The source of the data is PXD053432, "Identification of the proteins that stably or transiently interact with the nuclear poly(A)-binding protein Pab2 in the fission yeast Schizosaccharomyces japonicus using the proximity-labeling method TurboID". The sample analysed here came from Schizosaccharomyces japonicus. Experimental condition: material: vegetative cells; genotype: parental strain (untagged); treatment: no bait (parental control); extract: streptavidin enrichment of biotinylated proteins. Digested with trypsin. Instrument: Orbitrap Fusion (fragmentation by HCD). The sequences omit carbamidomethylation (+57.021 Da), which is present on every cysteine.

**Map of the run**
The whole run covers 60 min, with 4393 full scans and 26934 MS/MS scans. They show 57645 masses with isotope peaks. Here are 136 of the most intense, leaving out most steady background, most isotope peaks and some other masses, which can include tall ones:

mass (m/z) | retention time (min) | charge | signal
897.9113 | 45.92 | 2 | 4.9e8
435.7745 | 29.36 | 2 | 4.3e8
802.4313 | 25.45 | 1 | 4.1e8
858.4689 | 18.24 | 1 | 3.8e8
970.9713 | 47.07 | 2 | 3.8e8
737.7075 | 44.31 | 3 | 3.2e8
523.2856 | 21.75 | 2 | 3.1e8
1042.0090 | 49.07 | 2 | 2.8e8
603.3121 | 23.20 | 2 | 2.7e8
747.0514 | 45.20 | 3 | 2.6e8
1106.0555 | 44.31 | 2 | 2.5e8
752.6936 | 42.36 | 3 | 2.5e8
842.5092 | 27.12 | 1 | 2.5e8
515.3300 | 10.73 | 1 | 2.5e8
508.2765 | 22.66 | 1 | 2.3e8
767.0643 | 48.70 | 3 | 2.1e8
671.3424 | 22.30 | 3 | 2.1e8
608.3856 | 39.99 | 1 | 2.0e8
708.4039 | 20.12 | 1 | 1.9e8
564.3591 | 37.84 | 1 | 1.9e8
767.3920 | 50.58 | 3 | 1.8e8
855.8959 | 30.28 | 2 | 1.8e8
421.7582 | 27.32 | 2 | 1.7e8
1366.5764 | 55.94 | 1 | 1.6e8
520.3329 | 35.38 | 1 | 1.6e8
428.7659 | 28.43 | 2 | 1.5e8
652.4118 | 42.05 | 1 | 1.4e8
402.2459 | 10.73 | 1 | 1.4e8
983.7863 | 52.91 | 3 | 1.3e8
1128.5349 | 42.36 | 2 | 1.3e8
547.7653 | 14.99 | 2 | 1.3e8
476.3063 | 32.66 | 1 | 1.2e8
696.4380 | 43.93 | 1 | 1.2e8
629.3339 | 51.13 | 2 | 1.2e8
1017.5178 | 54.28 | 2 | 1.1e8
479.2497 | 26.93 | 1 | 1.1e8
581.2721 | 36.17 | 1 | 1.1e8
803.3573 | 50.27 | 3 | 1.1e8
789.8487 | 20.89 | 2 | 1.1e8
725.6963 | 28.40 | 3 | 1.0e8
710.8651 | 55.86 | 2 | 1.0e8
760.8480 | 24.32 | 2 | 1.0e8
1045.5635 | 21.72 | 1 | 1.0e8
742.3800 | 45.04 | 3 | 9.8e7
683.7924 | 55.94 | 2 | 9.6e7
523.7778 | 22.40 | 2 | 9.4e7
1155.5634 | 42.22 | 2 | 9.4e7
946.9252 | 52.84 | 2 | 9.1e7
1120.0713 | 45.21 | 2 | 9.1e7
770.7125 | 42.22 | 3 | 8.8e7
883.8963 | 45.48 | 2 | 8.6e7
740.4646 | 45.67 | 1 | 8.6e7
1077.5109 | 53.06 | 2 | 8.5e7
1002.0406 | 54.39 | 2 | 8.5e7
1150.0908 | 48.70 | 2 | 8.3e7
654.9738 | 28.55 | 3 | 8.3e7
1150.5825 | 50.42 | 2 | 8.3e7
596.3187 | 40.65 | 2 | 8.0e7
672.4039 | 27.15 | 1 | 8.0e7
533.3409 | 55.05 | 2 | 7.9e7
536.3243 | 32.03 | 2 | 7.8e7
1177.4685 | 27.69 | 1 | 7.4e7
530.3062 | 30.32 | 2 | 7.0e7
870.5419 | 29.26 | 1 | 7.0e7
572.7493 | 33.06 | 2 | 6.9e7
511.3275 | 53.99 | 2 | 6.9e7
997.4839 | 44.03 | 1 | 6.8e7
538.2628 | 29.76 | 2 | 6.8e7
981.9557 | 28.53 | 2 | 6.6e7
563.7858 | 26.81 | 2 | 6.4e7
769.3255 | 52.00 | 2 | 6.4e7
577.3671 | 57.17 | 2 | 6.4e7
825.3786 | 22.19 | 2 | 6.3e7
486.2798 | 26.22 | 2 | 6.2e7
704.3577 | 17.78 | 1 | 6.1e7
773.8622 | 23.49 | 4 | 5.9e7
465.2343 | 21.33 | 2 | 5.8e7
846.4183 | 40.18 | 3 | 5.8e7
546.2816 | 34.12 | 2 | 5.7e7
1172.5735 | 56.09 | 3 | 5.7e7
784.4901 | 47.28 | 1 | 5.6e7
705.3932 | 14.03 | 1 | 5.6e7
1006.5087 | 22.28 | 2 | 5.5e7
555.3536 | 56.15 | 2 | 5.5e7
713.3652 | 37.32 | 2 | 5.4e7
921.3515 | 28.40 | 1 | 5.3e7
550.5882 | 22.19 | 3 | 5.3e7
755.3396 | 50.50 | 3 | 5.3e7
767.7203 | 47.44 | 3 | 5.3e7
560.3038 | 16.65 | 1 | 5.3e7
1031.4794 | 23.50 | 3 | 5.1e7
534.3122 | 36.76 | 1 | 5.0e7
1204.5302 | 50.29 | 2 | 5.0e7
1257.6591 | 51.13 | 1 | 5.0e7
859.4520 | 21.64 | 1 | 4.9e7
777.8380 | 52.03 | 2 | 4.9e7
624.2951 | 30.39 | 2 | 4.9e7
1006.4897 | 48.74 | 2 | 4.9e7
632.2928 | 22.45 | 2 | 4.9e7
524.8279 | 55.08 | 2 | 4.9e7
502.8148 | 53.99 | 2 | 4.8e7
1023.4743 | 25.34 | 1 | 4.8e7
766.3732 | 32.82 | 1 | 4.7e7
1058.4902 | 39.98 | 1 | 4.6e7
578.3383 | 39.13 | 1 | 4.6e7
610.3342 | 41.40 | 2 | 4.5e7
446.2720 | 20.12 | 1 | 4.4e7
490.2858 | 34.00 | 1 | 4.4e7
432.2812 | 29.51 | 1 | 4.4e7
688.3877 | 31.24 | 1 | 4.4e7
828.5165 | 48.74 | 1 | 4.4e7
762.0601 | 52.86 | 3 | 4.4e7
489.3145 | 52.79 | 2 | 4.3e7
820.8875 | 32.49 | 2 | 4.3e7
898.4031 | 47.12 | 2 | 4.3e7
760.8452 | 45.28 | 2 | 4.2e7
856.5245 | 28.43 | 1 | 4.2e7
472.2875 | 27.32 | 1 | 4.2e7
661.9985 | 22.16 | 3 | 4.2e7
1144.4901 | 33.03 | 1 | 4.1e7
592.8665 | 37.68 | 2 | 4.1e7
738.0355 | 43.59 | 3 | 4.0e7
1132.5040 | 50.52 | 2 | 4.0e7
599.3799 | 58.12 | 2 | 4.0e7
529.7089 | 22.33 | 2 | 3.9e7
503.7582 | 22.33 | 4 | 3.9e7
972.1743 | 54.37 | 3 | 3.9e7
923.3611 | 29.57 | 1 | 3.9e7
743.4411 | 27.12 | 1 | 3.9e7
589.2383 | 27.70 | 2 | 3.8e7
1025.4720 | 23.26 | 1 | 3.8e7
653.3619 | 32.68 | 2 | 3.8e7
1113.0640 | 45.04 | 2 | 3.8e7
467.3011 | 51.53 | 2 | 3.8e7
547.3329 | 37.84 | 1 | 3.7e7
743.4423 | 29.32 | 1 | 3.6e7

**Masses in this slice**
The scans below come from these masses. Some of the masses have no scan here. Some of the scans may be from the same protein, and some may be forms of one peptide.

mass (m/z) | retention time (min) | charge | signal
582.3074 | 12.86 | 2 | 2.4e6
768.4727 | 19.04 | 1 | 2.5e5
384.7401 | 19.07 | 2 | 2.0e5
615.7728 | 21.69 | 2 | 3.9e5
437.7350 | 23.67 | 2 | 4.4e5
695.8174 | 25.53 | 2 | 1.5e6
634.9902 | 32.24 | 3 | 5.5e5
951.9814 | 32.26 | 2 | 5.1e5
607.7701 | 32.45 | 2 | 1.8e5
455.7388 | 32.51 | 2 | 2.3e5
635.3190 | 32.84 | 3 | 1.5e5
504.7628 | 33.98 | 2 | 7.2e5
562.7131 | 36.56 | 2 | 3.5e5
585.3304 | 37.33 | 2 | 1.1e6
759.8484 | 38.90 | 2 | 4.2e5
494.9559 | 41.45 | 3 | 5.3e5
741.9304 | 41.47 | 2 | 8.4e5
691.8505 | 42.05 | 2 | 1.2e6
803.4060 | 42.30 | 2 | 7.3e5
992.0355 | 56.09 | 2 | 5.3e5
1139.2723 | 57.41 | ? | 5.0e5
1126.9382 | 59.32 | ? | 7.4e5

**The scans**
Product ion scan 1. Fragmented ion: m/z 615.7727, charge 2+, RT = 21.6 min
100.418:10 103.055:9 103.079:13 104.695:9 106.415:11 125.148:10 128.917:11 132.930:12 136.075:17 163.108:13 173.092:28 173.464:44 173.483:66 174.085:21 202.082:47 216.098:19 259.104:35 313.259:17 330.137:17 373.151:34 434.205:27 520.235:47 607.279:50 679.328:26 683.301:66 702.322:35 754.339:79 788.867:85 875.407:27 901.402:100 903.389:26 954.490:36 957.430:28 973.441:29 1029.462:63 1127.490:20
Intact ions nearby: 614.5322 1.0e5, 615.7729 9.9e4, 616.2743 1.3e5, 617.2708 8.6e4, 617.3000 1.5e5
Call: NSGAFAYSGDNK
Probability correct: 99%
Matched peaks: {"y5": 520.235, "y6": 683.301, "y7": 754.339, "y8": 901.402, "y10": 1029.462, "b2": 202.082, "b3": 259.104, "b4": 330.137, "a2": 174.085, "int(SGA)": 216.098, "imm Y": 136.075}

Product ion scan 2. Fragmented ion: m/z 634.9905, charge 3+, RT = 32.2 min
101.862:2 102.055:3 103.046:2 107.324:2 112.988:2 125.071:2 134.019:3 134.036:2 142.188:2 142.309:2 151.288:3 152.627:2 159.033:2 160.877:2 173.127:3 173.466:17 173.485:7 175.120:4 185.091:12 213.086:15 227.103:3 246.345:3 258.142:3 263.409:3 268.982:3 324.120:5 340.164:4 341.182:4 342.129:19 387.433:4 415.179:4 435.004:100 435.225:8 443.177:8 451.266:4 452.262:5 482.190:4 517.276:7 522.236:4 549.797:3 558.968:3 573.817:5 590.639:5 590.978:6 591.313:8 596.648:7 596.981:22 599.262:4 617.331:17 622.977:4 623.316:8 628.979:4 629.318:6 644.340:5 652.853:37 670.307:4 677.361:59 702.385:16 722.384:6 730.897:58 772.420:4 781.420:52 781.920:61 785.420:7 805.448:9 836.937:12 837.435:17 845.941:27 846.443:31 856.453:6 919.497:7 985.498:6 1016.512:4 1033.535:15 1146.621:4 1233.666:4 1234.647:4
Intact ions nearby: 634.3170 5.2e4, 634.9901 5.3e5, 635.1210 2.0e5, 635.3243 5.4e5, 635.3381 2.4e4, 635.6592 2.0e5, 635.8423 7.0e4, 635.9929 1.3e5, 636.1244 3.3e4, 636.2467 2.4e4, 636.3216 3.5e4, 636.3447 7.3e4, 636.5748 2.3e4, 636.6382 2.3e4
Call: DPETGVASINNKPEYIR
Probability correct: 99%
Matched peaks: {"y1": 175.120, "y3": 451.266, "y5": 677.361, "y6": 805.448, "y7": 919.497, "y8": 1033.535, "y8++": 517.276, "y9": 1146.621, "y9++": 573.817, "y10": 1233.666, "y10++": 617.331, "y11++": 652.853, "y12++": 702.385, "y13++": 730.897, "y14++": 781.420, "y15++": 845.941, "y16+++": 596.648, "b2": 213.086, "b3": 342.129, "b4": 443.177, "b6": 599.262, "b7": 670.307, "y8-NH3": 1016.512, "y11-NH3++": 644.340, "y13-NH3++": 722.384, "y14-H2O++": 772.420, "y15-H2O++": 836.937, "y15-NH3++": 837.435, "b3-H2O": 324.120, "b5-H2O": 482.190, "a2": 185.091, "a4": 415.179, "precursor-H2O+++": 628.979, "precursor-NH3+++": 629.318, "int(PE)": 227.103, "int(TGV)": 258.142, "imm E": 102.055, "y14++ 13C": 781.920, "y15++ 13C": 846.443}

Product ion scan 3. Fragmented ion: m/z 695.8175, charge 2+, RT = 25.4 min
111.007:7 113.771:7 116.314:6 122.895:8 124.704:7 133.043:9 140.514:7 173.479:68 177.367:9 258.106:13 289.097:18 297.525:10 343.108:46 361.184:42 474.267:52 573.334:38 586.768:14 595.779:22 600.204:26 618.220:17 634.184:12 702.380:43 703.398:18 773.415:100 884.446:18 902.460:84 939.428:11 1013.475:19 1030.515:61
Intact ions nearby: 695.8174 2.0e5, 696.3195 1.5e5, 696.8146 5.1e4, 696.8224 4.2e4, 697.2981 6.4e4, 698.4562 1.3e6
Call: EACQEAEVIGER
Probability correct: 99%
Matched peaks: {"y3": 361.184, "y4": 474.267, "y5": 573.334, "y6": 702.380, "y7": 773.415, "y8": 902.460, "y9": 1030.515, "y10++": 595.779, "b5": 618.220, "y8-H2O": 884.446, "y10-H2O++": 586.768, "b3-H2O": 343.108, "b5-H2O": 600.204, "int(CQ)": 289.097, "imm C(cam)": 133.043}

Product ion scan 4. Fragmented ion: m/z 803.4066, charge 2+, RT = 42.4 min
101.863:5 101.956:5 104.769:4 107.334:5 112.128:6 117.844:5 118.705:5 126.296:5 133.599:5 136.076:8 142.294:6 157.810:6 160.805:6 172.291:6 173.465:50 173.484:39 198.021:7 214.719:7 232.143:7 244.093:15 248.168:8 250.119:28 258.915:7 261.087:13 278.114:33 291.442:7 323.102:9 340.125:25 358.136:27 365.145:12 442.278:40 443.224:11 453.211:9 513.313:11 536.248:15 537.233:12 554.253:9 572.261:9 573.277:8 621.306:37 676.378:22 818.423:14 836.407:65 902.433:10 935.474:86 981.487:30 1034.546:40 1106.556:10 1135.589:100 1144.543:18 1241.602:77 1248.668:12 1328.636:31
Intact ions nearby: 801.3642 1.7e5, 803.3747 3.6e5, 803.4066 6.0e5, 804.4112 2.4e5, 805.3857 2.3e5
Call: ENNITVVCYAPLGR
Probability correct: 99%
Matched peaks: {"y2": 232.143, "y4": 442.278, "y5": 513.313, "y6": 676.378, "y7": 836.407, "y8": 935.474, "y9": 1034.546, "y10": 1135.589, "y11": 1248.668, "b2": 244.093, "b3": 358.136, "b5": 572.261, "b3-H2O": 340.125, "b4-H2O": 453.211, "b5-H2O": 554.253, "int(NNIT)": 443.224, "imm Y": 136.076}
Probably co-isolated: NYSPYYNTIDDLK, charge 2, m/z 803.37; its peaks: b2 278.114, b3 365.145, y7 818.423, y8 981.487, y9 1144.543, y10 1241.602, y11 1328.636

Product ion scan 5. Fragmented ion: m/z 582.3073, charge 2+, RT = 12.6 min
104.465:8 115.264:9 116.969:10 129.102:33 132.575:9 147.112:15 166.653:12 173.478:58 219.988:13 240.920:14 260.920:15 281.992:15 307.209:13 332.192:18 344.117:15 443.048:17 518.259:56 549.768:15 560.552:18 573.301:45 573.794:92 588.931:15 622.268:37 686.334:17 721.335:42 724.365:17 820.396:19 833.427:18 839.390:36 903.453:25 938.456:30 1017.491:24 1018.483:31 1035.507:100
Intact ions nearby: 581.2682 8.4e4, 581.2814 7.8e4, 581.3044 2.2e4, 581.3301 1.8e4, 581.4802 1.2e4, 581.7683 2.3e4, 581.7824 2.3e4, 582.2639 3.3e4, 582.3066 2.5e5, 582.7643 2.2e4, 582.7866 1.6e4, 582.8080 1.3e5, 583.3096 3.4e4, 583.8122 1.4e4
Call: KPVDQYTANK
Probability correct: 99%
Matched peaks: {"y1": 147.112, "y3": 332.192, "y6": 724.365, "y7": 839.390, "y8": 938.456, "y9": 1035.507, "y9++": 518.259, "b8": 903.453, "b9": 1017.491, "y1-H2O": 129.102, "y9-NH3": 1018.483, "b3-H2O": 307.209, "precursor-H2O++": 573.301, "precursor-NH3++": 573.794}

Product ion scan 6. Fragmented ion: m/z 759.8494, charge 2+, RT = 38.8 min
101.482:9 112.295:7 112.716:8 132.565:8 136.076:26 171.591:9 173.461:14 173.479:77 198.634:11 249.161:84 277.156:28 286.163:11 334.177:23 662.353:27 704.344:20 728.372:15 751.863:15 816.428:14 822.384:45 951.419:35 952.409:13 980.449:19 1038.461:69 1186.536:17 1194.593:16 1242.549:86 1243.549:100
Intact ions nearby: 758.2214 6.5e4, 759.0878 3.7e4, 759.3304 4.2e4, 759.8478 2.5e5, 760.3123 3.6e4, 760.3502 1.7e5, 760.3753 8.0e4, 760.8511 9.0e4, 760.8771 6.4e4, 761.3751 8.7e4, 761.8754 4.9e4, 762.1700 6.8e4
Call: YIGFSECSADTIR
Probability correct: 99%
Matched peaks: {"y6": 662.353, "y7": 822.384, "y8": 951.419, "y9": 1038.461, "y11": 1242.549, "b2": 277.156, "b3": 334.177, "a2": 249.161, "imm Y": 136.076, "y11 13C": 1243.549}

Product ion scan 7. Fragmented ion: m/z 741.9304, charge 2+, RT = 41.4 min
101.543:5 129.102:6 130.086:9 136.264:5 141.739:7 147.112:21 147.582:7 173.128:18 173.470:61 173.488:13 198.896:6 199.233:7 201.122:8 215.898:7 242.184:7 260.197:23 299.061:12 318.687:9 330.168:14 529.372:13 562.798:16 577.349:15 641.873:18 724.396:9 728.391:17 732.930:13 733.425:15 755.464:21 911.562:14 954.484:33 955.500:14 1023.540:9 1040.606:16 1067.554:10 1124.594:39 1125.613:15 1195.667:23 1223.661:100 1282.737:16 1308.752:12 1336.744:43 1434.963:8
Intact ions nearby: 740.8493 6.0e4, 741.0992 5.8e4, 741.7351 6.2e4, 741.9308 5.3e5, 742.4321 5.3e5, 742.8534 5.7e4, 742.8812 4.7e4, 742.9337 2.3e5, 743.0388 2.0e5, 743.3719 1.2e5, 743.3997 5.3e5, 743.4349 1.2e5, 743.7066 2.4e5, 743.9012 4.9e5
Call: SLEIERPEIGVLK
Probability correct: 99%
Matched peaks: {"y1": 147.112, "y2": 260.197, "y5": 529.372, "y7": 755.464, "y8": 911.562, "y9": 1040.606, "y10++": 577.349, "y11": 1282.737, "y11++": 641.873, "b2": 201.122, "b3": 330.168, "b6": 728.391, "b8": 954.484, "b9": 1067.554, "b10": 1124.594, "b10++": 562.798, "b11": 1223.661, "b12": 1336.744, "y1-H2O": 129.102, "y1-NH3": 130.086, "y2-H2O": 242.184, "a2": 173.128, "a11": 1195.667, "a12": 1308.752, "precursor-H2O++": 732.930, "precursor-NH3++": 733.425}

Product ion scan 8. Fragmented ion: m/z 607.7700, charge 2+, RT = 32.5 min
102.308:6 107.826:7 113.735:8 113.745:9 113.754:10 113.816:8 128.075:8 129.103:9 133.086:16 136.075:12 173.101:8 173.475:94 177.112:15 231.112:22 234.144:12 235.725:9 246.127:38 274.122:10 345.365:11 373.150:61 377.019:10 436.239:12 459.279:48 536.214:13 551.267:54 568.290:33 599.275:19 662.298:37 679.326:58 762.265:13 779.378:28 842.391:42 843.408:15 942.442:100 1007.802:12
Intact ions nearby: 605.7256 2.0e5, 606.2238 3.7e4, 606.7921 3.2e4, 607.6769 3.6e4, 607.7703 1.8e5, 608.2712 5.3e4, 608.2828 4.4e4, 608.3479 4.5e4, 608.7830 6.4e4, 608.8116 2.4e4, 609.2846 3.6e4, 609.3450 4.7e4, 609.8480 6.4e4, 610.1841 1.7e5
Call: (-17.03)-QFNYQDTTSK
Probability correct: 99%
Matched peaks: {"y2": 234.144, "y4": 436.239, "y5": 551.267, "y6": 679.326, "y7": 842.391, "b3": 373.150, "b4": 536.214, "y1-H2O": 129.103, "y6-NH3": 662.298, "b6-NH3": 762.265, "a2": 231.112, "imm Y": 136.075}

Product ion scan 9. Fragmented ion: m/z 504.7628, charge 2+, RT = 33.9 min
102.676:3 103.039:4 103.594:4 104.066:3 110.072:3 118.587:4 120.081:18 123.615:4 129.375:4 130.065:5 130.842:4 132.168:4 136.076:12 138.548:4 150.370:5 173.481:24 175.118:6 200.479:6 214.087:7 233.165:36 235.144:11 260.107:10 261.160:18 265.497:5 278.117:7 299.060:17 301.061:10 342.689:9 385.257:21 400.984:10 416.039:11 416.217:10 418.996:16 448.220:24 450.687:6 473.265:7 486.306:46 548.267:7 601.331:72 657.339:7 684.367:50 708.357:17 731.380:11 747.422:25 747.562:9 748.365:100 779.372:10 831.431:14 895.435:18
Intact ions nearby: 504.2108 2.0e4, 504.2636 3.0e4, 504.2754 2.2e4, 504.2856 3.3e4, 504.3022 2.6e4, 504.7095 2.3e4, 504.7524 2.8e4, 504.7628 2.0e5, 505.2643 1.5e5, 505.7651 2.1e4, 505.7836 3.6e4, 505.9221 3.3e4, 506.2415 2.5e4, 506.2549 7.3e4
Call: LFM(+15.99)DTPLR
Probability correct: 99%
Matched peaks: {"y1": 175.118, "y3": 385.257, "y4": 486.306, "y5": 601.331, "y6": 748.365, "y7": 895.435, "y7++": 448.220, "b2": 261.160, "y4-NH3++": 235.144, "y6-CH4SO": 684.367, "y7-CH4SO": 831.431, "a2": 233.165, "imm F": 120.081}

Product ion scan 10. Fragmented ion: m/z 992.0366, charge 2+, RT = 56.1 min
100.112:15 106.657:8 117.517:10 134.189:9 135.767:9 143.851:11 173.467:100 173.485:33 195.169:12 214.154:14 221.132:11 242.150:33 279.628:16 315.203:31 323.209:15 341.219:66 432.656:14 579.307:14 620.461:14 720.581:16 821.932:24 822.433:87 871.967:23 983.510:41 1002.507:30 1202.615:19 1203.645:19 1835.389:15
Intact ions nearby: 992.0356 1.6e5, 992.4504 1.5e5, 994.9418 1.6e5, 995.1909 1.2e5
Call: QLVPTIESISDLSADVPAK
Probability correct: 90%
Matched peaks: {"y3": 315.203, "y10": 1002.507, "y12": 1202.615, "y16++": 821.932, "b2": 242.150, "b3": 341.219, "b3-H2O": 323.209, "a2": 214.154}

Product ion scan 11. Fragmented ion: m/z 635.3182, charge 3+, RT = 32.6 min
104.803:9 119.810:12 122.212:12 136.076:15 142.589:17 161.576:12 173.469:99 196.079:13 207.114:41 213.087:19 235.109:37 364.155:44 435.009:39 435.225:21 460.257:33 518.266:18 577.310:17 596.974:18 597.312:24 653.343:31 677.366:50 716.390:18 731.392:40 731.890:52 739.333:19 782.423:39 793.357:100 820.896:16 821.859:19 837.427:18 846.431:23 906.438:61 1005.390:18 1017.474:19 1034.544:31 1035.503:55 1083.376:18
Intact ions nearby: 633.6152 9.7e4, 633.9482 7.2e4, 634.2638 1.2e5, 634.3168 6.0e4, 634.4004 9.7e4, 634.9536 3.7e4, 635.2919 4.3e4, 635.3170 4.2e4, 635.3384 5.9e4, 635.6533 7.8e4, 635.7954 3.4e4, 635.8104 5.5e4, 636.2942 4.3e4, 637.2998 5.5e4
Against scan 2, the neutral mass is about 0.98 Da heavier. The peaks in common include that scan's b2 and y5. Shifted by that mass, divided by the ion's charge: scan 2's y11++ to 653.343, y13++ to 731.392, y15++ to 846.431, y16+++ to 596.974.
Call: DPETGVASIN(+0.98)NKPEYIR
Probability correct: 80%
Could also be: DPETGVASINN(+0.98)KPEYIR (10%)
The fragments leave the site open.
Matched peaks, assuming the first: {"y5": 677.366, "y7++": 460.257, "y8": 1034.544, "y11++": 653.343, "y13++": 731.392, "y15++": 846.431, "y16+++": 596.974, "b2": 213.087, "y15-H2O++": 837.427, "b8-H2O": 739.333, "int(KPEY)": 518.266, "imm Y": 136.076, "y16+++ 13C": 597.312, "y13++ 13C": 731.890}

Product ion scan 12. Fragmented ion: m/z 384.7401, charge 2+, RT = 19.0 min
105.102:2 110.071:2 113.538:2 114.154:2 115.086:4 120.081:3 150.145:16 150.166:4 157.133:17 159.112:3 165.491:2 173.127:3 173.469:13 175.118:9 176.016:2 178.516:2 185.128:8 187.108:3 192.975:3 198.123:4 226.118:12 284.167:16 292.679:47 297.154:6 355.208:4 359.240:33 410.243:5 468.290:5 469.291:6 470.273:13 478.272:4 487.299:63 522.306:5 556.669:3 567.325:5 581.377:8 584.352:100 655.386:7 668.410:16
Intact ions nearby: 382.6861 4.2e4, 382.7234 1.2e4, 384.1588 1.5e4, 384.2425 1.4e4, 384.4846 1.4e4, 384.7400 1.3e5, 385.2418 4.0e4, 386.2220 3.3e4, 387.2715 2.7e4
Call: LAPQAIR
Probability correct: 98%
Matched peaks: {"y1": 175.118, "y3": 359.240, "y4": 487.299, "y5": 584.352, "y5++": 292.679, "y6": 655.386, "b2": 185.128, "b4": 410.243, "y4-H2O": 469.291, "y4-NH3": 470.273, "y5-NH3": 567.325, "y5-NH3++": 284.167, "a2": 157.133, "int(PQ-CO)": 198.123, "int(PQ)": 226.118, "int(APQ)": 297.154}

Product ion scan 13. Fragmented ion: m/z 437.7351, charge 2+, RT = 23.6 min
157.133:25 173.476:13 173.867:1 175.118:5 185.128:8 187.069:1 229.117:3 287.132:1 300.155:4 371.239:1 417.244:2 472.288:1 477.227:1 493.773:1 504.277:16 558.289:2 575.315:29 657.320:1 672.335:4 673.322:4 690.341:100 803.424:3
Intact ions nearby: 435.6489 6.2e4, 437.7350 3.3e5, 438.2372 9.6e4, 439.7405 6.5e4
Call: ALDASLER
Probability correct: 99%
Matched peaks: {"y1": 175.118, "y3": 417.244, "y4": 504.277, "y5": 575.315, "y6": 690.341, "y7": 803.424, "b2": 185.128, "b3": 300.155, "y2-NH3": 287.132, "y5-NH3": 558.289, "y6-H2O": 672.335, "a2": 157.133, "int(DA)": 187.069, "int(LD)": 229.117}

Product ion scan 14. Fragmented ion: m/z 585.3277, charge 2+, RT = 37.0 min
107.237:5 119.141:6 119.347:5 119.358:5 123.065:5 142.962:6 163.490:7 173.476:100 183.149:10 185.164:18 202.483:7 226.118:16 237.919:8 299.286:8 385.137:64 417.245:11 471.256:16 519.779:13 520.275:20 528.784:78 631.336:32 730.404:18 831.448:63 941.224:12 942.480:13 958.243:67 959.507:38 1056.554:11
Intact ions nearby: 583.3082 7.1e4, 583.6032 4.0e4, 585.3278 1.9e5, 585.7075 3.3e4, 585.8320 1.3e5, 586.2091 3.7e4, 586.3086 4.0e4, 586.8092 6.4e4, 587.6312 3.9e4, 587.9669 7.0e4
Call: LPQTVVDEIR
Probability correct: 99%
Matched peaks: {"y3": 417.245, "y5": 631.336, "y6": 730.404, "y7": 831.448, "y8": 959.507, "y9": 1056.554, "y9++": 528.784, "y8-NH3": 942.480, "y8-H2O++": 471.256, "y9-H2O++": 519.779, "y9-NH3++": 520.275, "a2": 183.149, "int(PQ)": 226.118}

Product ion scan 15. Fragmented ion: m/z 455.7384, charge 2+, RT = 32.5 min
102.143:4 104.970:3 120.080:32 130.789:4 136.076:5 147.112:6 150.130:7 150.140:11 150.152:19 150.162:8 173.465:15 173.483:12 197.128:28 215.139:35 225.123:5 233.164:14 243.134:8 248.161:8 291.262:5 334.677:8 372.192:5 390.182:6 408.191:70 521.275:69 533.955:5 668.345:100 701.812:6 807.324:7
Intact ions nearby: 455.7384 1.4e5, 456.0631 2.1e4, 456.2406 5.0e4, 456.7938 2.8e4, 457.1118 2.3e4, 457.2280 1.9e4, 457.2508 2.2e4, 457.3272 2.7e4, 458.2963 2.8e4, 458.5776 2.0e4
Call: EIFLCTK
Probability correct: 95%
Matched peaks: {"y1": 147.112, "y2": 248.161, "y3": 408.191, "y4": 521.275, "y5": 668.345, "y5++": 334.677, "b2": 243.134, "y3-H2O": 390.182, "b2-H2O": 225.123, "b3-H2O": 372.192, "a2": 215.139, "imm F": 120.080}

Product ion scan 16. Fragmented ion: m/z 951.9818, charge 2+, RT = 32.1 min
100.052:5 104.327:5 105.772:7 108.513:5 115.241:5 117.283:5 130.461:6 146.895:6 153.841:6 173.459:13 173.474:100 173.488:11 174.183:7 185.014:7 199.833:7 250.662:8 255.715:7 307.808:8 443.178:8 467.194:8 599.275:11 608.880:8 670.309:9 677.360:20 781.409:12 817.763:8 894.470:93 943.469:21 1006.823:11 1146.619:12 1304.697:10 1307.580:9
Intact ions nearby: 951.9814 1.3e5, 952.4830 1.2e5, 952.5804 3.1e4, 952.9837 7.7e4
Same neutral mass as scan 2, at another charge and at about the same time. The peaks in common include scan 2's b4, b6, b7, y5, y9 and y14++.
Call: DPETGVASINNKPEYIR
Probability correct: 90%
Matched peaks: {"y5": 677.360, "y9": 1146.619, "y11": 1304.697, "y14++": 781.409, "y16++": 894.470, "b4": 443.178, "b6": 599.275, "b7": 670.309, "precursor-NH3++": 943.469}

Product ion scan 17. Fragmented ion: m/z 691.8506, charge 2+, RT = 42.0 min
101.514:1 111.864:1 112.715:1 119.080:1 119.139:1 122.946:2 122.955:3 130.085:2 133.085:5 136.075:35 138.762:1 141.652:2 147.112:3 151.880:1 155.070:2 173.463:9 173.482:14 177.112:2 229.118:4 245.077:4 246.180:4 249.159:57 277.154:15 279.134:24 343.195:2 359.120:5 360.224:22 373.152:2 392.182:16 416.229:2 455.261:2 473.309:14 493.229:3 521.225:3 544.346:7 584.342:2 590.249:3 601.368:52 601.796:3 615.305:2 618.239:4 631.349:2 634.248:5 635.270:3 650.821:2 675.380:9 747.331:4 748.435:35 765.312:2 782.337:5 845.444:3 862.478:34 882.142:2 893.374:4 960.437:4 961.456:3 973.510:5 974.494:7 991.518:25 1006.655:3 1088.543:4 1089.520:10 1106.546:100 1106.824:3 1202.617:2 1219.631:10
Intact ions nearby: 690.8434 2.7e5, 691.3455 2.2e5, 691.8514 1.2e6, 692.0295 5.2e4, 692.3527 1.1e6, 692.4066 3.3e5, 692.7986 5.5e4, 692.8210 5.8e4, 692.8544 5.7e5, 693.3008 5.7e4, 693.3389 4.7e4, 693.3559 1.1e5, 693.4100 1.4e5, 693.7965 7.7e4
Call: YLDENFGAINVK
Probability correct: 99%
Matched peaks: {"y1": 147.112, "y2": 246.180, "y3": 360.224, "y4": 473.309, "y5": 544.346, "y6": 601.368, "y7": 748.435, "y8": 862.478, "y9": 991.518, "y10": 1106.546, "y11": 1219.631, "b2": 277.154, "b3": 392.182, "b4": 521.225, "b5": 635.270, "b6": 782.337, "y1-NH3": 130.085, "y3-NH3": 343.195, "y6-NH3": 584.342, "y8-NH3": 845.444, "y9-H2O": 973.510, "y9-NH3": 974.494, "y10-H2O": 1088.543, "y10-NH3": 1089.520, "y11-NH3": 1202.617, "b5-NH3": 618.239, "b6-NH3": 765.312, "b8-NH3": 893.374, "a2": 249.159, "a4": 493.229, "int(LD)": 229.118, "int(DE)": 245.077, "int(DEN)": 359.120, "imm Y": 136.075}

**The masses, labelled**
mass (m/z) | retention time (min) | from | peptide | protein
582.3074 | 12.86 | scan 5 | KPVDQYTANK | but2
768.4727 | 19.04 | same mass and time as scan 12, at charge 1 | LAPQAIR | but2
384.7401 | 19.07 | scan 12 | LAPQAIR | but2
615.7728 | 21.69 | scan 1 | NSGAFAYSGDNK | but2
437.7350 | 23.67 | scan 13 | ALDASLER | yak3
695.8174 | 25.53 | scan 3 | EACQEAEVIGER | yak3
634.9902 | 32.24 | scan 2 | DPETGVASINNKPEYIR | yak3
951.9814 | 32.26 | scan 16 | DPETGVASINNKPEYIR | yak3
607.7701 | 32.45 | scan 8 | (-17.03)-QFNYQDTTSK | but2
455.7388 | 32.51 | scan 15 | EIFLCTK | yak3
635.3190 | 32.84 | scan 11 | DPETGVASIN(+0.98)NKPEYIR (site uncertain) | yak3
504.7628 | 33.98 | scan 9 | LFM(+15.99)DTPLR | yak3
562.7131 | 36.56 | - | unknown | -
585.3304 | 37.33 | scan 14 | LPQTVVDEIR | yak3
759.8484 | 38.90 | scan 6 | YIGFSECSADTIR | yak3
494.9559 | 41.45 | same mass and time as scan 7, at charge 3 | SLEIERPEIGVLK | yak3
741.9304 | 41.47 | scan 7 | SLEIERPEIGVLK | yak3
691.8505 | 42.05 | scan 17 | YLDENFGAINVK | yak3
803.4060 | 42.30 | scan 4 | ENNITVVCYAPLGR | yak3
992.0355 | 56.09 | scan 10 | QLVPTIESISDLSADVPAK | but2
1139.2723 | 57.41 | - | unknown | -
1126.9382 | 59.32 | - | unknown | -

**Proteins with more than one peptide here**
- Scans 1, 5, 8, 10 and 12: 5 peptides of But2 family protein But2 (but2, B6JZ24). These scans cover residues 92-103, 131-140, 203-221 and 225-241 of its 388 residues.
- Scans 2, 3, 4, 6, 7, 9, 11, 13, 14, 15, 16 and 17: 10 peptides of Aldose reductase YakC (yak3, B6JUU4). These scans cover residues 77-83, 89-105, 107-114, 152-164, 183-195, 199-212, 289-322 and 331-338 of its 339 residues.